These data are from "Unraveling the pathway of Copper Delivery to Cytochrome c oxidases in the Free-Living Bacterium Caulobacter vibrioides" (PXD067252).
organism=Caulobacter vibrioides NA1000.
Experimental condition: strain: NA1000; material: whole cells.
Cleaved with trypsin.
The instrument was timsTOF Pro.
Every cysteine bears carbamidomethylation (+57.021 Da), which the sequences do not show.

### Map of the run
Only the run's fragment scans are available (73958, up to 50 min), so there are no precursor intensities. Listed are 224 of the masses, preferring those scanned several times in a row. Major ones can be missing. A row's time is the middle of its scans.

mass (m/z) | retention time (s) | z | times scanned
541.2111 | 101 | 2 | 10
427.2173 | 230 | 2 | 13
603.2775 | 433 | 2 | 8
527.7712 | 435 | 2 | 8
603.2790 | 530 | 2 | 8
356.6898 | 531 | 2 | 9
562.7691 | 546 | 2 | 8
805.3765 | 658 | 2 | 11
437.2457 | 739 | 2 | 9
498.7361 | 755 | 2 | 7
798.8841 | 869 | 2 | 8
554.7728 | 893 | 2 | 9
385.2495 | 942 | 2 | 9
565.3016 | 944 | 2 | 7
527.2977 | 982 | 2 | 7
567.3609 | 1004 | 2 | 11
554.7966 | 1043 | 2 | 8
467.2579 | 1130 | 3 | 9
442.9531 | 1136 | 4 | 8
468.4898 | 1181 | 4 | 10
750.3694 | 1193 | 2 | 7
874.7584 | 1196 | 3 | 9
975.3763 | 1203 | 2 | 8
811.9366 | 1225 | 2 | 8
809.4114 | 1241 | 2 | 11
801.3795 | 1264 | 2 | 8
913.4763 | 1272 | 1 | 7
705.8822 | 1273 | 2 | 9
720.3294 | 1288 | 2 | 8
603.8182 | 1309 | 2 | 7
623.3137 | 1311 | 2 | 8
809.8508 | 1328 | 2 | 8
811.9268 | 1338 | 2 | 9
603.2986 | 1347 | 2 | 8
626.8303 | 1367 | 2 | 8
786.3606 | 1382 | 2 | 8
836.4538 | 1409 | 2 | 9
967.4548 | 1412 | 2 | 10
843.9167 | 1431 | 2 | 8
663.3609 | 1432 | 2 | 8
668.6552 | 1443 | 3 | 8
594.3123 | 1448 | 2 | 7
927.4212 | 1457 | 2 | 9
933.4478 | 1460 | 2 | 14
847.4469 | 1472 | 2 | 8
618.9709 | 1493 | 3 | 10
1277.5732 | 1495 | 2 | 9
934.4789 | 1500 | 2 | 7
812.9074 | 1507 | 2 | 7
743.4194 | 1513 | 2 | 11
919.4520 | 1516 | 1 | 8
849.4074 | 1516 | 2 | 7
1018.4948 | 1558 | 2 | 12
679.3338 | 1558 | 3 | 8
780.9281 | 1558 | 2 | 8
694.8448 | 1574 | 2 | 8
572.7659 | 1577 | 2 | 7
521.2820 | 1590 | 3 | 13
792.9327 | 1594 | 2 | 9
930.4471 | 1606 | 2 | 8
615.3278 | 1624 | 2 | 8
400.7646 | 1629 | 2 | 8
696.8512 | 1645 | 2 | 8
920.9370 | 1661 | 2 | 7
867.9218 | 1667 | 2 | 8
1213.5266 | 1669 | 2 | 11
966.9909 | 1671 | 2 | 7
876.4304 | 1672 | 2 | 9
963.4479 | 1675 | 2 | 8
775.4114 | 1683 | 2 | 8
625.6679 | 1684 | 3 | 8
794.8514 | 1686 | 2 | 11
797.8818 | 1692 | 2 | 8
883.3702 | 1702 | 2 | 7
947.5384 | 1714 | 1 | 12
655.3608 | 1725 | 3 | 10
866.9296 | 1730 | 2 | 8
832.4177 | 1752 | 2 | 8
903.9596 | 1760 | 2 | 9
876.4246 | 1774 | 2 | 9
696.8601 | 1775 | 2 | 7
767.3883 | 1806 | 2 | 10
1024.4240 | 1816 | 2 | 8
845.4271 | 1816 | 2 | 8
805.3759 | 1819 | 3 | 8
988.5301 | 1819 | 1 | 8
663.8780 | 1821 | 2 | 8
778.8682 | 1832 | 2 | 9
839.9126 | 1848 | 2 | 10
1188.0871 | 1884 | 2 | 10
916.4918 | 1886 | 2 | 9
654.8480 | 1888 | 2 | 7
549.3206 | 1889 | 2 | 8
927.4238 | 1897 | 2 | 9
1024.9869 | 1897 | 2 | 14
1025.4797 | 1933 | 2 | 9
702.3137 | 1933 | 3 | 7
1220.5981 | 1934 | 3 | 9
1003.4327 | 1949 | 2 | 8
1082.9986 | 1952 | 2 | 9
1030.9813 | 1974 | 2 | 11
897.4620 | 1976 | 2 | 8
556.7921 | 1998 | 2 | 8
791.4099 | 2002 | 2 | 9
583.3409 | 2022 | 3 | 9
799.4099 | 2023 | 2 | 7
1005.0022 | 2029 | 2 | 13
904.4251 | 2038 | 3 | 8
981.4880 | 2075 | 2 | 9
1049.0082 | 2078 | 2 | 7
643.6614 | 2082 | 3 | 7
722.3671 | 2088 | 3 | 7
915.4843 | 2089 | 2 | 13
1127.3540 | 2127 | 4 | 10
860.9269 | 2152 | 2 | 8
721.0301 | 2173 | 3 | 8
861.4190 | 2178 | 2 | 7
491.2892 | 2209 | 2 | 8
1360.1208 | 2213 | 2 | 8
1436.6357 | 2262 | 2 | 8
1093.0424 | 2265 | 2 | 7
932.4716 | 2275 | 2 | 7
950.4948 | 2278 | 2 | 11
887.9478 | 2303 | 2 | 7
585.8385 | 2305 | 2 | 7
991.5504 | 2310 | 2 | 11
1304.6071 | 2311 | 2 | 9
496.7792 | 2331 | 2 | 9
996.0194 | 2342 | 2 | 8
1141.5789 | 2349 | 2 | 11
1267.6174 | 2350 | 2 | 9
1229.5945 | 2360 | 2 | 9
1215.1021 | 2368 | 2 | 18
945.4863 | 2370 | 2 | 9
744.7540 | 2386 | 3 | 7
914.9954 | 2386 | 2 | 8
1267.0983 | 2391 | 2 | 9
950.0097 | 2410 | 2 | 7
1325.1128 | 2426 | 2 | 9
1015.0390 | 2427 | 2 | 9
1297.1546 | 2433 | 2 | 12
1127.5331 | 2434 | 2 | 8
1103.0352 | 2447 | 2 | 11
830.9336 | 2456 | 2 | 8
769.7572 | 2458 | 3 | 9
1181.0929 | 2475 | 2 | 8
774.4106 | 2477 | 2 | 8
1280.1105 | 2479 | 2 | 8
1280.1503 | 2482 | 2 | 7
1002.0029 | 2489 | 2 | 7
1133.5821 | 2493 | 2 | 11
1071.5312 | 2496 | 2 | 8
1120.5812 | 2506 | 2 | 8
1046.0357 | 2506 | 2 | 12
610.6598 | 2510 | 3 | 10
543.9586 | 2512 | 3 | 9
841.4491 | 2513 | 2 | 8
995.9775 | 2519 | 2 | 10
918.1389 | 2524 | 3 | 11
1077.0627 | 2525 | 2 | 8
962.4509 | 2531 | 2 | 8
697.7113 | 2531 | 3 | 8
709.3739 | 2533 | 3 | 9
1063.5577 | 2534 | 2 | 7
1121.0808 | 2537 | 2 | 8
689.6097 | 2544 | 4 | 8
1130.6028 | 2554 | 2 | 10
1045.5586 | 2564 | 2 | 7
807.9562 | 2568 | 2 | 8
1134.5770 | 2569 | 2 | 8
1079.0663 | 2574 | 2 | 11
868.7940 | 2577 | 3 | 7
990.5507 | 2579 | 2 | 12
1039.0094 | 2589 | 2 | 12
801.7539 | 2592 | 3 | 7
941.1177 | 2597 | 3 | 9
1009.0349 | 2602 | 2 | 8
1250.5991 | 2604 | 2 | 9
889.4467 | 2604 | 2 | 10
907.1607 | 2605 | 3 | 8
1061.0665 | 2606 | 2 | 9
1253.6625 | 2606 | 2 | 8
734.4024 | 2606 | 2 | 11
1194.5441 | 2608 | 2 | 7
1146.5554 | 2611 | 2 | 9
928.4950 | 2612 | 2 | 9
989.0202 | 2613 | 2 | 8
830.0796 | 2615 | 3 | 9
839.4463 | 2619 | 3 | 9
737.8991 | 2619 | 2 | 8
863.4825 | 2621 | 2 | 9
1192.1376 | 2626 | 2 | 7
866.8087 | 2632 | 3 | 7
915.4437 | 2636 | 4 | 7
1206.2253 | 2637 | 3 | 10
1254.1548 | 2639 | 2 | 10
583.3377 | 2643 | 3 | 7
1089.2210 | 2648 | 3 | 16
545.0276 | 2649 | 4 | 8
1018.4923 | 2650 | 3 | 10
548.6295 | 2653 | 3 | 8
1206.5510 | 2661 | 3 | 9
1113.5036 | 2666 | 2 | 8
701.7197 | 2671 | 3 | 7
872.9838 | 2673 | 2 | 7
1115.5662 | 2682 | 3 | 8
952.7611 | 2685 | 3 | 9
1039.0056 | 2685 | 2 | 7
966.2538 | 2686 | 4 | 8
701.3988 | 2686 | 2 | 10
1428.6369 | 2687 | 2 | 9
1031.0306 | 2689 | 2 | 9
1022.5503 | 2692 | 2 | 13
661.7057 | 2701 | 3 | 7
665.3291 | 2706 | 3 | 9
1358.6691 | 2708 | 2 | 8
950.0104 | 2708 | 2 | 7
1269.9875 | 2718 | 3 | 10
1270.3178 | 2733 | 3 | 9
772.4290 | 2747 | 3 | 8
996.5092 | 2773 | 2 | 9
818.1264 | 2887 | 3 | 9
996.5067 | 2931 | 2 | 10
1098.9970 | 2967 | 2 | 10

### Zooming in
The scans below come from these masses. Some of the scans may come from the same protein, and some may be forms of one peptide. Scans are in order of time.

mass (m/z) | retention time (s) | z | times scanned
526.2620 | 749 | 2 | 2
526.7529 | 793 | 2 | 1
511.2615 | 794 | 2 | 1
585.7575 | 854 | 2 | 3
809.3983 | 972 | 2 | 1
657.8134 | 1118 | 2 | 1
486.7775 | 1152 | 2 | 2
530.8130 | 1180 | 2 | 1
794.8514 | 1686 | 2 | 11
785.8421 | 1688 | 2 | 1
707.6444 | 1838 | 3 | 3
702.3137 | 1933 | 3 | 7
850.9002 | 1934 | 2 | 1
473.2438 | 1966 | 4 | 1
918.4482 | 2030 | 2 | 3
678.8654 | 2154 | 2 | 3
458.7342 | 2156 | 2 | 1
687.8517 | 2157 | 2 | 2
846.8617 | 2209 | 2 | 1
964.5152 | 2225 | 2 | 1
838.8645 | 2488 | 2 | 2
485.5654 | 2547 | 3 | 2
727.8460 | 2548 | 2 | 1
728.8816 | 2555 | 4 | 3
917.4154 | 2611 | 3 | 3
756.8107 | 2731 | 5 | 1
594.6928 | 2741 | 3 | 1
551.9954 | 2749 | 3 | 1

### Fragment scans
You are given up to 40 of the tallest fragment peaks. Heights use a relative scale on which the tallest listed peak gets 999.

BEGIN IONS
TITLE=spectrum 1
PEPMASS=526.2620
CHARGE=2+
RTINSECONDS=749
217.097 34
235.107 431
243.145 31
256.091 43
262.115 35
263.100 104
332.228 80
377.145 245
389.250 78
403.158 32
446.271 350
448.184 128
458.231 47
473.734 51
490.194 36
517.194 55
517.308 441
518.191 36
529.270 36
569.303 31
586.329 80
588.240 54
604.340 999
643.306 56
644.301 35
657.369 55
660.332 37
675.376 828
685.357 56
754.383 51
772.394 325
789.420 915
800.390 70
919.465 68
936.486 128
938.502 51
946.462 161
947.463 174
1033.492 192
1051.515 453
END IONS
Peak identities:
332.228,y3+ +GKK
389.250,y4+ +G
446.271,y5+ +G
517.308,y6+ +A
604.340,y7+ +S
675.376,y8+ +A
789.420,y9+ +N
936.486,y10+ +F
263.100,b2+ +DF
377.145,b3+ +N
448.184,b4+ +A
586.329,y7-H2O+
657.369,y8-H2O+
772.394,y9-NH3+
919.465,y10-NH3+
518.191,b5-NH3+
588.240,b6-H2O+
235.107,a2+
1051.515,p+
243.145,internal GGK
Assignment: DFNASAGGGKK
ID confidence: 0.99

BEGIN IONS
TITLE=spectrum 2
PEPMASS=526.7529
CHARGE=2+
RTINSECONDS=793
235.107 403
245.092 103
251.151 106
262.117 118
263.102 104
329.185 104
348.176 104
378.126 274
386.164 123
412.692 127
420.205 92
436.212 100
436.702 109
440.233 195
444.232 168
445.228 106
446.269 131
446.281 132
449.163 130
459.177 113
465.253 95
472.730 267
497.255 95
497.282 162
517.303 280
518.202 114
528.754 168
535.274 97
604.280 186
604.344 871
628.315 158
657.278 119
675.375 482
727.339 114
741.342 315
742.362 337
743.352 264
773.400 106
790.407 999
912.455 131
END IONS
Against scan 1, this peptide measures about 0.98 Da heavier. Shared peaks include that scan's b2+, y5+, y6+, y7+ and y8+. Moved by the same mass: that scan's b3+ to 378.126, b4+ to 449.163, y9+ to 790.407.
Peak identities:
446.269,y5+
517.303,y6+ +A
604.344,y7+ +S
675.375,y8+ +A
790.407,y9+ +N(deam)
263.102,b2+ +DF
378.126,b3+ +N(deam)
449.163,b4+ +A
329.185,y8-H2O++
245.092,b2-H2O+
235.107,a2+
Assignment: DFN(deam)ASAGGGKK
ID confidence: 0.99

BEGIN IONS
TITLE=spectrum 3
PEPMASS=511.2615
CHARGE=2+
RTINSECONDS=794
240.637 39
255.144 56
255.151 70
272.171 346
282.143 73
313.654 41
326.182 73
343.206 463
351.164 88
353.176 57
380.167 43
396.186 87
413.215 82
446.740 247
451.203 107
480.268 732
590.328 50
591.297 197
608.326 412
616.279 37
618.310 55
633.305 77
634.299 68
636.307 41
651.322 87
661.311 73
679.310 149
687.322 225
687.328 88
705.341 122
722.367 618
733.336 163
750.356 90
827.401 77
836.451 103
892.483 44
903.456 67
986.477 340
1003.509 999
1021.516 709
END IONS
Peak identities:
272.171,y2+ +PR
343.206,y3+ +A
480.268,y4+ +H
240.637,y4++
608.326,y5+ +Q
722.367,y6+ +N
892.483,y8+ +GL
446.740,y8++
679.310,b6+
750.356,b7+ +A
255.144,y2-NH3+
326.182,y3-NH3+
591.297,y5-NH3+
705.341,y6-NH3+
353.176,y6-NH3++
282.143,b3-H2O+
396.186,b4-H2O+
661.311,b6-H2O+
733.336,b7-NH3+
651.322,a6+
1021.516,p+
380.167,internal NQH
413.215,internal GLNQ
451.203,internal NQHA
Assignment: EGLNQHAPR
ID confidence: 0.99

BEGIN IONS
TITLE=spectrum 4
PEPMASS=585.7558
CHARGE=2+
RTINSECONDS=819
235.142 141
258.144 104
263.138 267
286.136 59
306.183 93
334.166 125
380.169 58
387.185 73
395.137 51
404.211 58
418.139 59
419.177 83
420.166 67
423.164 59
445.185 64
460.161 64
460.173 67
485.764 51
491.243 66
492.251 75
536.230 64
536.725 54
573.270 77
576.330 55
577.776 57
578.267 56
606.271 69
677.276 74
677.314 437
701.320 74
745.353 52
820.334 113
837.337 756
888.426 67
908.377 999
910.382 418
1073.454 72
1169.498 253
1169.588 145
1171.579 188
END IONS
Peak identities:
404.211,y3+ +QEK
491.243,y4+ +S
606.271,y5+ +D
677.314,y6+ +A
837.337,y7+ +C
419.177,y7++
908.377,y8+ +A
536.230,y9++ +Y
263.138,b2+ +VY
258.144,y2-H2O+
387.185,y3-NH3+
235.142,a2+
306.183,a3+
395.137,internal YAC
418.139,internal ACAD
Assignment: VYACADSQEK
ID confidence: 0.99

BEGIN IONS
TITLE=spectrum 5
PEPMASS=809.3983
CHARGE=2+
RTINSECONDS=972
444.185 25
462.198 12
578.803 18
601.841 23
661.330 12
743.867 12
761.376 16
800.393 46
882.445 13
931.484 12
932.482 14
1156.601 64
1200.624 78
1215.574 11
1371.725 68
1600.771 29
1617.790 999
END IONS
Peak identities:
761.376,y6+
931.484,y8+ +GL
1156.601,y10+ +PQ
578.803,y10++
1371.725,y12+ +SK
743.867,y13++ +D
462.198,b4+
1215.574,b11+
444.185,b4-H2O+
800.393,p-H2O++
1617.790,p+
Assignment: MDSKPQGLTEQQQK
ID confidence: 0.90

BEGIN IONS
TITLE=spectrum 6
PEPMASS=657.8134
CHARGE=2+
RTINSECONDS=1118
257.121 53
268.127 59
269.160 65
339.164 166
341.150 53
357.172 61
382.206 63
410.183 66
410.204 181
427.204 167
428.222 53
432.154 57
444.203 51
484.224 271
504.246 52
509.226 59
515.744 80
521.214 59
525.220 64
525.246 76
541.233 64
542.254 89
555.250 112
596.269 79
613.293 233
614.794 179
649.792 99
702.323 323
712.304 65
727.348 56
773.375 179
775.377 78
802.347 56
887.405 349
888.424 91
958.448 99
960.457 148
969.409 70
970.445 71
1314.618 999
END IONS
Peak identities:
427.204,y3+ +HDR
484.224,y4+ +G
702.323,y6+ +FA
773.375,y7+ +A
887.405,y8+ +N
444.203,y8++
958.448,y9+ +A
357.172,b4+
428.222,b5+ +A
542.254,b6+ +N
613.293,b7+ +A
888.424,b10+ +FAG
410.183,y3-NH3+
268.127,b3-H2O+
339.164,b4-H2O+
410.204,b5-H2O+
525.220,b6-NH3+
596.269,b7-NH3+
504.246,b11-H2O++
1314.618,p+
257.121,internal AAN
Assignment: SPTAANAFAGHDR
ID confidence: 0.99

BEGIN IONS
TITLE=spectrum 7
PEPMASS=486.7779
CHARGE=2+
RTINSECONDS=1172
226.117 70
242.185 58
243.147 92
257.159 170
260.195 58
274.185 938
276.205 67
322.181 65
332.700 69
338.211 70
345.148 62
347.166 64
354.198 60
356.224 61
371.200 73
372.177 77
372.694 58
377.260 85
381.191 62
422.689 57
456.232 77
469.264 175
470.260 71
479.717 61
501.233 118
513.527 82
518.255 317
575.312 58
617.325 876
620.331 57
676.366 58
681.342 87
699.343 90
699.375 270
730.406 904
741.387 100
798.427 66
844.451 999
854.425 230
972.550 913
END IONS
Peak identities: nothing assigned
Assignment: not identified

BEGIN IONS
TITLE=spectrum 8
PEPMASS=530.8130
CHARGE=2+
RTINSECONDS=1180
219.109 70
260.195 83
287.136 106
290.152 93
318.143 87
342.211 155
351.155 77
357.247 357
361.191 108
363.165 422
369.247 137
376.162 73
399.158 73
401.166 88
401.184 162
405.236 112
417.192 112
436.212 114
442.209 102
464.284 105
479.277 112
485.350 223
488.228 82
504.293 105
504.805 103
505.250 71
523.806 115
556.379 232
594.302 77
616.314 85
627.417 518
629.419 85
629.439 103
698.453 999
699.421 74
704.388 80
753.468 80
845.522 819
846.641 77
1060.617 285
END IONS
Peak identities:
260.195,y2+ +LK
357.247,y3+ +P
556.379,y5+ +AK
627.417,y6+ +A
698.453,y7+ +A
845.522,y8+ +F
363.165,b3+ +SQF
1060.617,p+
342.211,internal AAAK
Assignment: SQFAAAKPLK
ID confidence: 0.99

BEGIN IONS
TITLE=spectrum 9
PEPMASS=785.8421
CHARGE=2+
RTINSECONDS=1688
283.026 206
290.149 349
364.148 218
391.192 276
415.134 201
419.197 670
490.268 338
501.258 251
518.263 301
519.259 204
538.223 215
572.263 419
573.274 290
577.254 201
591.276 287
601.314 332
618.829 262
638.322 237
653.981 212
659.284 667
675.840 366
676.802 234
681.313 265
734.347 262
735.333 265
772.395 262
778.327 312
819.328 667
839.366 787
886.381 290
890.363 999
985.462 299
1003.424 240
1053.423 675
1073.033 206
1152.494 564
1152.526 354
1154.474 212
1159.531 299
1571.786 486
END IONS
Peak identities:
819.328,y7+
890.363,y8+ +A
1053.423,y9+ +Y
1152.494,y10+ +V
676.802,y12++ +AE
290.149,b3+ +AFA
419.197,b4+ +E
518.263,b5+ +V
681.313,b6+ +Y
734.347,b7-H2O+
490.268,a5+
Assignment: AFAEVYACADS(-h2o)QEK
ID confidence: 0.15
Not ruled out: AFAEVYACAD(-h2o)SQEK, 0.10; AFAEVYACADSQE(-h2o)K, 0.10
The doubt is over which residue is modified.

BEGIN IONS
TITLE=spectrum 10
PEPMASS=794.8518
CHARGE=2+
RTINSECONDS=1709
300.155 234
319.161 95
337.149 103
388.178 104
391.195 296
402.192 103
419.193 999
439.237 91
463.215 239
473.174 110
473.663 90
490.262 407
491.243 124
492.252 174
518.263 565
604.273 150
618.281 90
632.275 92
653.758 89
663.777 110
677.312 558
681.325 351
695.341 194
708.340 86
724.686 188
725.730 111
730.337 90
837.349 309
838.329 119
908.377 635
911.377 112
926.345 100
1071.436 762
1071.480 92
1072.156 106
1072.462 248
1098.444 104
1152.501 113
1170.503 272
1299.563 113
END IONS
Relative to scan 4, this peptide measures about 418.19 Da heavier. The peaks in common include that scan's y4+, y6+, y7+ and y8+. Moved by the same mass: that scan's b2+ to 681.325 (b6+ here).
Peak identities:
491.243,y4+
677.312,y6+ +AD
837.349,y7+ +C
908.377,y8+ +A
1071.436,y9+ +Y
1170.503,y10+ +V
1299.563,y11+ +E
419.193,b4+
518.263,b5+ +V
681.325,b6+ +Y
1098.444,b10+
1152.501,y10-H2O+
391.195,a4+
300.155,internal AEV
463.215,internal AEVY
Assignment: AFAEVYACADSQEK
ID confidence: 0.99

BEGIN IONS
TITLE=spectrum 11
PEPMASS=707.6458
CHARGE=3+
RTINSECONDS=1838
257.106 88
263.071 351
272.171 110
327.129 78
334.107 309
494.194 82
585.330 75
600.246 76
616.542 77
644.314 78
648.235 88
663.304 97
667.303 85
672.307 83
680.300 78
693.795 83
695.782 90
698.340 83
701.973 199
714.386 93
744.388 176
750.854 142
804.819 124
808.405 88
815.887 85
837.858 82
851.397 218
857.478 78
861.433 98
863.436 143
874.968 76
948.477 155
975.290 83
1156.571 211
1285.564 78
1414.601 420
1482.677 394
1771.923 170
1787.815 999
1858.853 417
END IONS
Peak identities:
272.171,y2+ +PR
585.330,y5+ +ALE
948.477,y8+ +SFE
1156.571,y10+ +AH
750.854,y13++ +QTD
1787.815,y16+ +SAE
1858.853,y17+ +A
263.071,b2+ +M(ox)D
334.107,b3+ +A
701.973,p-NH3+++
Assignment: M(ox)DASAEQTDAHSFEALEPR
ID confidence: 0.99

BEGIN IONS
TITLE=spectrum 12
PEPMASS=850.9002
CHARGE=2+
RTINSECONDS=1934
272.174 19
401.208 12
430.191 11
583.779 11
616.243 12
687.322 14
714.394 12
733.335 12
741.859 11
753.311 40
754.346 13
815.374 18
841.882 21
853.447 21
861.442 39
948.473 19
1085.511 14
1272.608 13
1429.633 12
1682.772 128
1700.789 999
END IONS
Peak identities:
272.174,y2+ +PR
401.208,y3+ +E
861.442,y7+
948.473,y8+ +S
815.374,y14++
430.191,b4+
753.311,b7+ +DAH
841.882,p-H2O++
1700.789,p+
Assignment: AEQTDAHSFEALEPR
ID confidence: 0.90

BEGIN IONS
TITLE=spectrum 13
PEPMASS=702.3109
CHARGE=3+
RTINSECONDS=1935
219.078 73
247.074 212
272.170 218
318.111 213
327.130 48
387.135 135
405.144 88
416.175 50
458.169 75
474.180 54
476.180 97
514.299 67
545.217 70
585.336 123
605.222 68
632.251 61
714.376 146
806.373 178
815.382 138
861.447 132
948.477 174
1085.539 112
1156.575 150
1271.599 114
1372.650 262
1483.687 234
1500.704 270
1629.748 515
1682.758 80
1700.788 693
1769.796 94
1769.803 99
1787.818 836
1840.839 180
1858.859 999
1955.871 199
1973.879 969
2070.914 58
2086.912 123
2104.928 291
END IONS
Compared with scan 11, the neutral mass is about 16.00 Da lighter. The peaks in common include scan 11's y2+, y5+, y8+, y10+, y16+ and y17+. Moved by the same mass: that scan's b2+ to 247.074, b3+ to 318.111.
Peak identities:
272.170,y2+ +PR
514.299,y4+ +LE
585.336,y5+ +A
714.376,y6+ +E
861.447,y7+ +F
948.477,y8+ +S
1085.539,y9+ +H
1156.575,y10+ +A
1271.599,y11+ +D
1372.650,y12+ +T
1500.704,y13+ +Q
1629.748,y14+ +E
815.382,y14++
1700.788,y15+ +A
1787.818,y16+ +S
1858.859,y17+ +A
1973.879,y18+ +D
247.074,b2+ +MD
318.111,b3+ +A
405.144,b4+ +S
476.180,b5+ +A
605.222,b6+ +E
1483.687,y13-NH3+
806.373,y14-H2O++
1682.758,y15-H2O+
1769.803,y16-H2O+
1840.839,y17-H2O+
1955.871,y18-H2O+
387.135,b4-H2O+
458.169,b5-H2O+
219.078,a2+
2104.928,p+
416.175,internal SAEQ
474.180,internal EQTD
Assignment: MDASAEQTDAHSFEALEPR
ID confidence: 0.99

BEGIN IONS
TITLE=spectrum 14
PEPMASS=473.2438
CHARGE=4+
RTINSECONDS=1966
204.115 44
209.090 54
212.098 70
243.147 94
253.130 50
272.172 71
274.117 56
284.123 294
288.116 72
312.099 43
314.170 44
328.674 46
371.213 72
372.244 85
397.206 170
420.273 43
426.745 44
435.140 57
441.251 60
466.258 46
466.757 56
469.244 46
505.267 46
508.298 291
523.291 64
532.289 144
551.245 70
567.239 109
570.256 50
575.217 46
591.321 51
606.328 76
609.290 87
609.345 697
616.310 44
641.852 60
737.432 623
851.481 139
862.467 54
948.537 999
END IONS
Peak identities:
272.172,y2+ +PR
508.298,y4+ +HV
609.345,y5+ +T
737.432,y6+ +K
851.481,y7+ +N
948.537,y8+ +P
532.289,y9++ +D
284.123,b3+ +PAD
397.206,b4+ +I
609.290,b6+ +PD
466.258,y8-NH3++
243.147,internal NK
Assignment: PADIPDAFDPNKTHVPR
ID confidence: 0.99

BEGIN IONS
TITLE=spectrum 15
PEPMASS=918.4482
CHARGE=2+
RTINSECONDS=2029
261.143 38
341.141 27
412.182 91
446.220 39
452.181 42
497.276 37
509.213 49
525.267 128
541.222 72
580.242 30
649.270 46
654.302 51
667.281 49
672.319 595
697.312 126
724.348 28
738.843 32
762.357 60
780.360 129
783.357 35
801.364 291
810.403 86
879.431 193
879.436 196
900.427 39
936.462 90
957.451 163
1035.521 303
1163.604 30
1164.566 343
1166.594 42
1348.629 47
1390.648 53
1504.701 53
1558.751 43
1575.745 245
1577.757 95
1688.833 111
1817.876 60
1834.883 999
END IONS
Peak identities:
261.143,y2+ +IE
446.220,y5+ +GGA
672.319,y7+ +PE
801.364,y8+ +E
900.427,y9+ +V
957.451,y10+ +G
509.213,b6+
580.242,b7+ +A
667.281,b8+ +S
780.360,b9+ +L
879.431,b10+ +V
936.462,b11+ +G
1035.521,b12+ +V
1164.566,b13+ +E
1390.648,b15+ +PE
724.348,b16++ +G
1504.701,b17+ +G
1575.745,b18+ +A
1688.833,b19+ +I
654.302,y7-H2O+
783.357,y8-H2O+
649.270,b8-H2O+
762.357,b9-H2O+
412.182,internal PEGGA
525.267,internal PEGGAI
Assignment: AHGAGDASLVGVEPEGGAIE
ID confidence: 0.90

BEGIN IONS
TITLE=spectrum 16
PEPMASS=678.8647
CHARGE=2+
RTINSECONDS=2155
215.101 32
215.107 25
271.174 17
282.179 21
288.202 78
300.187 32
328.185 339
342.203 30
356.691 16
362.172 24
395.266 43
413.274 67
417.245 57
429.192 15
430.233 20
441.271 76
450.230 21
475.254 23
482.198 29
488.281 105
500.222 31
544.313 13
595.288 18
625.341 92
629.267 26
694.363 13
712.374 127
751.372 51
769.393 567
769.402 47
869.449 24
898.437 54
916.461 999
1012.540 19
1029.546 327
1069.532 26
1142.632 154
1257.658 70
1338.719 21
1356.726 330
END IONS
Peak identities:
288.202,y2+ +LR
417.245,y3+ +E
488.281,y4+ +A
625.341,y5+ +H
712.374,y6+ +S
356.691,y6++
769.393,y7+ +G
916.461,y8+ +F
1029.546,y9+ +I
1142.632,y10+ +L
1257.658,y11+ +D
215.101,b2+ +VD
328.185,b3+ +L
441.271,b4+ +I
869.449,b8+
1069.532,b10+ +AE
271.174,y2-NH3+
694.363,y6-H2O+
300.187,a3+
413.274,a4+
1356.726,p+
342.203,internal DLI
Assignment: VDLIFGSHAELR
ID confidence: 0.99

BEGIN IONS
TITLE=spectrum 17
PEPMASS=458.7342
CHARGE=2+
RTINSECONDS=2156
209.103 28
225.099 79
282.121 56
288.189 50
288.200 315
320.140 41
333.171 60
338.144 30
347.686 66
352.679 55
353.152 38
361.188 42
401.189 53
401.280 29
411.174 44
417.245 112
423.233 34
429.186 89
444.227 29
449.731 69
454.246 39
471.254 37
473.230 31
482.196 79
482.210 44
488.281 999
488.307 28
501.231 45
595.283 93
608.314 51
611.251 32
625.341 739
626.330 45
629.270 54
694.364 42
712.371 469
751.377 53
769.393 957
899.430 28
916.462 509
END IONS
Against scan 16, the neutral mass is about 440.26 Da lighter. The peaks in common include scan 16's y2+, y3+, y4+, y5+, y6+ and y7+. Moved by the same mass: that scan's b8+ to 429.186 (b4+ here), b10+ to 629.270 (b6+ here).
Peak identities:
288.200,y2+ +LR
417.245,y3+ +E
488.281,y4+ +A
625.341,y5+ +H
712.371,y6+ +S
769.393,y7+ +G
429.186,b4+
629.270,b6+ +AE
471.254,y4-NH3+
608.314,y5-NH3+
694.364,y6-H2O+
347.686,y6-H2O++
751.377,y7-H2O+
411.174,b4-H2O+
482.210,b5-H2O+
611.251,b6-H2O+
401.189,a4+
449.731,p-H2O++
916.462,p+
209.103,internal HA
225.099,internal SH
282.121,internal GSH
338.144,internal HAE
Assignment: FGSHAELR
ID confidence: 0.99

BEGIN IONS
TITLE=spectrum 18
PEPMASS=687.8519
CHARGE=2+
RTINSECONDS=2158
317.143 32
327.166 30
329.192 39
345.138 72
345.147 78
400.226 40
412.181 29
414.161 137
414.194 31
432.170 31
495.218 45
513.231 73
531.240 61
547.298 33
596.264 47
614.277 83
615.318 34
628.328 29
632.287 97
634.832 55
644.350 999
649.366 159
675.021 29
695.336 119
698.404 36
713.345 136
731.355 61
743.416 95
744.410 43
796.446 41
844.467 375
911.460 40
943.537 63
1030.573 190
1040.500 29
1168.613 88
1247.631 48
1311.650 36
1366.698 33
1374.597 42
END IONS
Peak identities:
329.192,y3+ +PGR
400.226,y4+ +A
547.298,y5+ +F
644.350,y6+ +P
743.416,y7+ +V
844.467,y8+ +T
943.537,y9+ +V
1030.573,y10+ +S
345.138,b4+
432.170,b5+ +S
531.240,b6+ +V
632.287,b7+ +T
731.355,b8+ +V
414.161,b5-H2O+
513.231,b6-H2O+
614.277,b7-H2O+
713.345,b8-H2O+
317.143,a4+
Assignment: DAGTSVTVPFAPGR
ID confidence: 0.99
Probable second peptide in the scan: ALRPM(ox)LPTKEDFPYTIR (3+), giving y5+ 649.366, b6+ 698.404, y7+ 911.460, y8+ 1040.500, y11+ 1366.698

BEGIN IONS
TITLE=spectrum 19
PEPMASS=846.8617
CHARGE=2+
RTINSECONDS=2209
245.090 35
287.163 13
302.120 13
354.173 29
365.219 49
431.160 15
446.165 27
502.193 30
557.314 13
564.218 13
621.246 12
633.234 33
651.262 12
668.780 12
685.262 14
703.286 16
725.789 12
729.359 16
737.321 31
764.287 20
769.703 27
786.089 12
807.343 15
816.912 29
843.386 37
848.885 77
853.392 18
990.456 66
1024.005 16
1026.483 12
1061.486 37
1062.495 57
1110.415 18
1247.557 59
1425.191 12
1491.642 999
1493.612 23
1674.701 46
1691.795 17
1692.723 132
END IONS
Peak identities:
365.219,y3+ +AFK
843.386,y7+
990.456,y8+ +F
1061.486,y9+ +A
1247.557,y11+ +GE
1491.642,y13+ +PM(ox)
446.165,b4+
737.321,y13-H2O++
685.262,b7-H2O+
1110.415,b10-H2O+
1692.723,p+
431.160,internal PM(ox)GE
502.193,internal PM(ox)GEA
Assignment: SNPM(ox)GEAFDYAEAFK
ID confidence: 0.90

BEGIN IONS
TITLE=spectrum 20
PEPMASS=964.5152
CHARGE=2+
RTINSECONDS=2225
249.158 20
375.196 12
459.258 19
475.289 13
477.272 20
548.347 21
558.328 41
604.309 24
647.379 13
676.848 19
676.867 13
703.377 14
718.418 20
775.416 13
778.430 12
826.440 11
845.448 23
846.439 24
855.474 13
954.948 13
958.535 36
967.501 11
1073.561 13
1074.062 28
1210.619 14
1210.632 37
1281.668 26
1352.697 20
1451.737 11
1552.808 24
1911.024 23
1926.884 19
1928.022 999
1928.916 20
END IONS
Peak identities:
375.196,y3+ +AER
604.309,y5+ +QT
703.377,y6+ +V
845.448,y8+ +AA
958.535,y9+ +L
1073.561,y10+ +D
1210.619,y11+ +H
1281.668,y12+ +A
1352.697,y13+ +A
676.848,y13++
1552.808,y15+ +TV
826.440,y16++ +V
477.272,b4+
647.379,b6+ +VA
718.418,b7+ +A
855.474,b8+ +H
459.258,b4-H2O+
558.328,b5-H2O+
249.158,a2+
1928.022,p+
Assignment: YLVTVAAHDLAAVQTAER
ID confidence: 0.99

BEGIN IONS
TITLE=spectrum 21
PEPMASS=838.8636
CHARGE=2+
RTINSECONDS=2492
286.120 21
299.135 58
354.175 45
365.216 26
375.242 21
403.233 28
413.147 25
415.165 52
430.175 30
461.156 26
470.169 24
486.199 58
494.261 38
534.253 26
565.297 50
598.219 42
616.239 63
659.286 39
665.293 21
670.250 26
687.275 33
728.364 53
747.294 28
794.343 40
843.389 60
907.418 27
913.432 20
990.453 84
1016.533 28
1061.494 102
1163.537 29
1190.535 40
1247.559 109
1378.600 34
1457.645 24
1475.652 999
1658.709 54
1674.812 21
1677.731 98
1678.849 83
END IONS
Relative to scan 19, the neutral mass is about 16.00 Da lighter. The peaks in common include that scan's y3+, y7+, y8+, y9+ and y11+. Moved by the same mass: that scan's b4+ to 430.175, y13+ to 1475.652.
Peak identities:
365.216,y3+ +AFK
494.261,y4+ +E
565.297,y5+ +A
728.364,y6+ +Y
843.389,y7+ +D
990.453,y8+ +F
1061.494,y9+ +A
1190.535,y10+ +E
1247.559,y11+ +G
1378.600,y12+ +M
1475.652,y13+ +P
299.135,b3+ +SNP
430.175,b4+ +M
616.239,b6+ +GE
687.275,b7+ +A
1457.645,y13-H2O+
413.147,b4-NH3+
470.169,b5-NH3+
670.250,b7-NH3+
286.120,internal PMG
415.165,internal PMGE
486.199,internal PMGEA
Assignment: SNPMGEAFDYAEAFK
ID confidence: 0.99

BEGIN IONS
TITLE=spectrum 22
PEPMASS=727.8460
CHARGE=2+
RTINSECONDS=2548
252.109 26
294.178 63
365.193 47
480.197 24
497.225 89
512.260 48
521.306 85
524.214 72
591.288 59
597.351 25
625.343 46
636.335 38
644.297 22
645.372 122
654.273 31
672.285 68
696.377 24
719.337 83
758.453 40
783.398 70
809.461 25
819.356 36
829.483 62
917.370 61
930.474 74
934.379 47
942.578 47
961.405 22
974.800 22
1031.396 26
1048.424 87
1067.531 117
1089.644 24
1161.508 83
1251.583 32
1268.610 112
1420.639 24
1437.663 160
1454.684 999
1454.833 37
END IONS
Peak identities:
294.178,y2+ +FK
521.306,y4+ +NL
636.335,y5+ +D
783.398,y6+ +F
930.474,y7+ +F
1067.531,y8+ +H
591.288,y9++ +N
1268.610,y10+ +S
672.285,b5+
819.356,b6+ +F
934.379,b7+ +D
1048.424,b8+ +N
1161.508,b9+ +L
1251.583,y10-NH3+
654.273,b5-H2O+
917.370,b7-NH3+
1031.396,b8-NH3+
719.337,p-NH3++
1454.684,p+
524.214,internal FFDN
Assignment: WSNHFFDNLFK
ID confidence: 0.99

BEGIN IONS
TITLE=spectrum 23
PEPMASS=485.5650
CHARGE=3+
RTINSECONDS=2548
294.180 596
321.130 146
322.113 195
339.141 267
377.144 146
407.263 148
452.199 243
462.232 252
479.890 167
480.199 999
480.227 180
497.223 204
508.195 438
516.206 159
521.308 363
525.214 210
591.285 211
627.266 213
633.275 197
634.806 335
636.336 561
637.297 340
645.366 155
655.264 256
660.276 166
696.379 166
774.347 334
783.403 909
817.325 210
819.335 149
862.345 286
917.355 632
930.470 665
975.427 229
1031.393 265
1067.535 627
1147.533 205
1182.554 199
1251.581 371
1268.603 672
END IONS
Same neutral mass as scan 22, in a different charge state and at about the same time. Shared peaks include that scan's y2+, y4+, y5+, y6+, y7+, y8+, y9++ and y10+.
Peak identities:
294.180,y2+ +FK
407.263,y3+ +L
521.308,y4+ +N
636.336,y5+ +D
783.403,y6+ +F
930.470,y7+ +F
1067.535,y8+ +H
591.285,y9++ +N
1268.603,y10+ +S
634.806,y10++
525.214,b4+
1251.581,y10-NH3+
508.195,b4-NH3+
655.264,b5-NH3+
917.355,b7-NH3+
1031.393,b8-NH3+
516.206,b8-NH3++
497.223,a4+
479.890,p-NH3+++
321.130,internal SNH-H2O
339.141,internal SNH
377.144,internal FDN
480.227,p-NH3+++ M+1
Assignment: WSNHFFDNLFK
ID confidence: 0.99

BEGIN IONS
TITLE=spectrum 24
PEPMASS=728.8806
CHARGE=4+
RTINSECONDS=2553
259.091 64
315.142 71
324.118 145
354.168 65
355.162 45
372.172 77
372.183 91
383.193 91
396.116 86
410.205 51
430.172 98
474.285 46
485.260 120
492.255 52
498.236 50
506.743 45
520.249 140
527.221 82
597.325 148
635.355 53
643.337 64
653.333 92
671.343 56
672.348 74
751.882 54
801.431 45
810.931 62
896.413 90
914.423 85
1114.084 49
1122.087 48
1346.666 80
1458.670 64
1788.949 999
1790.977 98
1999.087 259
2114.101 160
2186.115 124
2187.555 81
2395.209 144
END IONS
Peak identities:
635.355,y12++
810.931,y15++ +VDH
1788.949,y17+ +PA
1999.087,y19+ +PI
2114.101,y20+ +D
259.091,b2+ +EE
372.172,b3+ +L
485.260,b4+ +I
671.343,b5+ +W
914.423,b7+ +QD
354.168,b3-H2O+
653.333,b5-H2O+
896.413,b7-H2O+
315.142,internal WQ
383.193,internal PAVD
430.172,internal WQD
520.249,internal PAVDH
527.221,internal WQDP
Assignment: EELIWQDPIPAVDHPLADDKDIAALK
ID confidence: 0.90

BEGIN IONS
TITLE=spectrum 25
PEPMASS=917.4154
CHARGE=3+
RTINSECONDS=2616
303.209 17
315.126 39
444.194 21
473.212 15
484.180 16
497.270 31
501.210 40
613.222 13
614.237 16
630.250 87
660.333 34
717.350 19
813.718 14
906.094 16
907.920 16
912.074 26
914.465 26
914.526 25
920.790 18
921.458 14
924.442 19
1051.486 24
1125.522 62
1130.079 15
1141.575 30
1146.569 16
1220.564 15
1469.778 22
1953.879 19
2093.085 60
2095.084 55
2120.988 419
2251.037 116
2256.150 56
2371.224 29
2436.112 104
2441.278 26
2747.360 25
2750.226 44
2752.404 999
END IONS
Peak identities:
303.209,y2+ +KR
2120.988,y17+
1125.522,y18++ +E
2436.112,y19+ +W
315.126,b3+ +ADQ
501.210,b4+ +W
630.250,b5+ +E
484.180,b4-NH3+
613.222,b5-NH3+
473.212,a4+
2750.226,p+
Assignment: ADQWEPEELYWGPESTWLDDKR
ID confidence: 0.60

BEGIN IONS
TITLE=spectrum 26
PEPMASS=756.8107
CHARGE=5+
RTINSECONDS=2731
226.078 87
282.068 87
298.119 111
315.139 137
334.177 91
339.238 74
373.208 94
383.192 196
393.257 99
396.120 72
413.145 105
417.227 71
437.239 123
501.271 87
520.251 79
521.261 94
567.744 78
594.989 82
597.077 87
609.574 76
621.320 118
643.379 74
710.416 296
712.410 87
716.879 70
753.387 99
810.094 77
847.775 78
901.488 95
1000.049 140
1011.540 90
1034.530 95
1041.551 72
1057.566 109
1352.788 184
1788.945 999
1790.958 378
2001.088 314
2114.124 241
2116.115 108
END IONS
Relative to scan 24, this peptide measures about 867.52 Da heavier. Recurring here: scan 24's y17+ and y20+. Moved by the same mass: that scan's b4+ to 1352.788 (b12+ here).
Peak identities:
1788.945,y17+
1000.049,y19++ +PI
2114.124,y20+ +D
1057.566,y20++
810.094,y22+++ +WQ
847.775,y23+++ +I
334.177,b3+ +YLG
643.379,b6+ +PLV
1352.788,b12+
1041.551,y10-H2O+
383.192,internal PAVD
520.251,internal PAVDH
Assignment: YLGPLVPKEELIWQDPIPAVDHPLADDKDIAALK
ID confidence: 0.60

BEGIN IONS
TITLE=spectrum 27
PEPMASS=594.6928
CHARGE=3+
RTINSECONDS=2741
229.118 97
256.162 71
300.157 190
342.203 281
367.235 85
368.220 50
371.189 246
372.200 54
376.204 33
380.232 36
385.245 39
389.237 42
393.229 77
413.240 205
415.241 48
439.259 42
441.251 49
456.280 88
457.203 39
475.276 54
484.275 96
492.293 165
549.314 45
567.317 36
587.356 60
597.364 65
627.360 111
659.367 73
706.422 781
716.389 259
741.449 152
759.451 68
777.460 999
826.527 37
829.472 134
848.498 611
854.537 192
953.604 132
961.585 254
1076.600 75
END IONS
Peak identities:
389.237,y3+ +IEK
659.367,y7+
716.389,y8+ +G
829.472,y9+ +L
415.241,y9++
741.449,b7+
854.537,b8+ +I
953.604,b9+ +V
Assignment: KISLADLIVLGGAAAIEK
ID confidence: 0.90

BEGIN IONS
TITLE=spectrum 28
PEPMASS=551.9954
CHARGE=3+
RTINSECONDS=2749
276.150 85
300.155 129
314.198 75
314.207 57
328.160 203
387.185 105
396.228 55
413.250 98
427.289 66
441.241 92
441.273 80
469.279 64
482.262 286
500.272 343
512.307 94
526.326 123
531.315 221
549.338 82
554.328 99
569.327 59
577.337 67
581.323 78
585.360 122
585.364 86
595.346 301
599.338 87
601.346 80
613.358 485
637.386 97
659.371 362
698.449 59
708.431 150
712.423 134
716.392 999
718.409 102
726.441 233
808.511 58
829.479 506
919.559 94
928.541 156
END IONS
Compared with scan 27, the neutral mass is about 128.09 Da lighter. Shared peaks include scan 27's y7+, y8+ and y9+. Shifted by that mass: that scan's b7+ to 613.358 (b6+ here), b8+ to 726.441 (b7+ here).
Peak identities:
276.150,y2+ +EK
531.315,y5+ +AAI
659.371,y7+ +GA
716.392,y8+ +G
829.479,y9+ +L
928.541,y10+ +V
314.207,b3+ +ISL
500.272,b5+ +AD
613.358,b6+ +L
726.441,b7+ +I
512.307,y11-H2O++
482.262,b5-H2O+
595.346,b6-H2O+
708.431,b7-H2O+
585.360,a6+
698.449,a7+
300.155,internal LAD
387.185,internal SLAD
441.273,internal DLIV
Assignment: ISLADLIVLGGAAAIEK
ID confidence: 0.99

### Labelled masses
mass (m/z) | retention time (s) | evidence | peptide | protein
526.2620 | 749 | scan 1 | DFNASAGGGKK | katG
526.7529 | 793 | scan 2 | DFN(deam)ASAGGGKK | katG
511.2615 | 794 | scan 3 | EGLNQHAPR | katG
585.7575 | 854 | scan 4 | VYACADSQEK | katG
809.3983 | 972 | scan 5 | MDSKPQGLTEQQQK | DUF5655 domain-containing protein (A0A0H3CAY4)
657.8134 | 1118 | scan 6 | SPTAANAFAGHDR | katG
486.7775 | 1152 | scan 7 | unknown | -
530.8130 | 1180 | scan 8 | SQFAAAKPLK | DUF5655 domain-containing protein (A0A0H3CAY4)
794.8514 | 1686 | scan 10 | AFAEVYACADSQEK | katG
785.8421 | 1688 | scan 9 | AFAEVYACADS(-h2o)QEK (only a guess) | katG, if the peptide is right
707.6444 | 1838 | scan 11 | M(ox)DASAEQTDAHSFEALEPR | katG
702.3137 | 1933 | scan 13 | MDASAEQTDAHSFEALEPR | katG
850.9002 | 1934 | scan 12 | AEQTDAHSFEALEPR | katG
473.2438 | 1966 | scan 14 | PADIPDAFDPNKTHVPR | katG
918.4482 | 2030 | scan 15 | AHGAGDASLVGVEPEGGAIE | katG
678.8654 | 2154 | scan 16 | VDLIFGSHAELR | katG
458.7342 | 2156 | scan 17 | FGSHAELR | katG
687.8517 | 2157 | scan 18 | DAGTSVTVPFAPGR | katG
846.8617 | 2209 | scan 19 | SNPM(ox)GEAFDYAEAFK | katG
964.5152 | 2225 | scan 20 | YLVTVAAHDLAAVQTAER | Thiamine monophosphate synthase TenI (A0A0H3CDD5)
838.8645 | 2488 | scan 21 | SNPMGEAFDYAEAFK | katG
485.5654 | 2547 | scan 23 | WSNHFFDNLFK | katG
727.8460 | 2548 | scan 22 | WSNHFFDNLFK | katG
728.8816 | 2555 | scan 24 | EELIWQDPIPAVDHPLADDKDIAALK | katG
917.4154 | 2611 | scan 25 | ADQWEPEELYWGPESTWLDDKR (uncertain) | katG, if the peptide is right
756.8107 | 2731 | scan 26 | YLGPLVPKEELIWQDPIPAVDHPLADDKDIAALK (uncertain) | katG, if the peptide is right
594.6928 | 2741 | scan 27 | KISLADLIVLGGAAAIEK | katG
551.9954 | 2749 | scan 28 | ISLADLIVLGGAAAIEK | katG

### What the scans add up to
- Scans 1, 2, 3, 4, 6, 10, 11, 12, 13, 14, 15, 16, 17, 18, 19, 21, 22, 23, 24, 27 and 28: 17 peptides of Catalase-peroxidase (katG, O31066). These scans cover residues 34-57, 263-282, 316-326, 347-363, 421-446, 513-540, 544-576, 656-668 and 680-705 of its 727 residues. Scans 9, 25 and 26 may belong here too.
- Scans 5 and 8: 2 peptides of DUF5655 domain-containing protein (CCNA_02556, A0A0H3CAY4). These scans cover residues 1-14 and 127-136 of its 193 residues.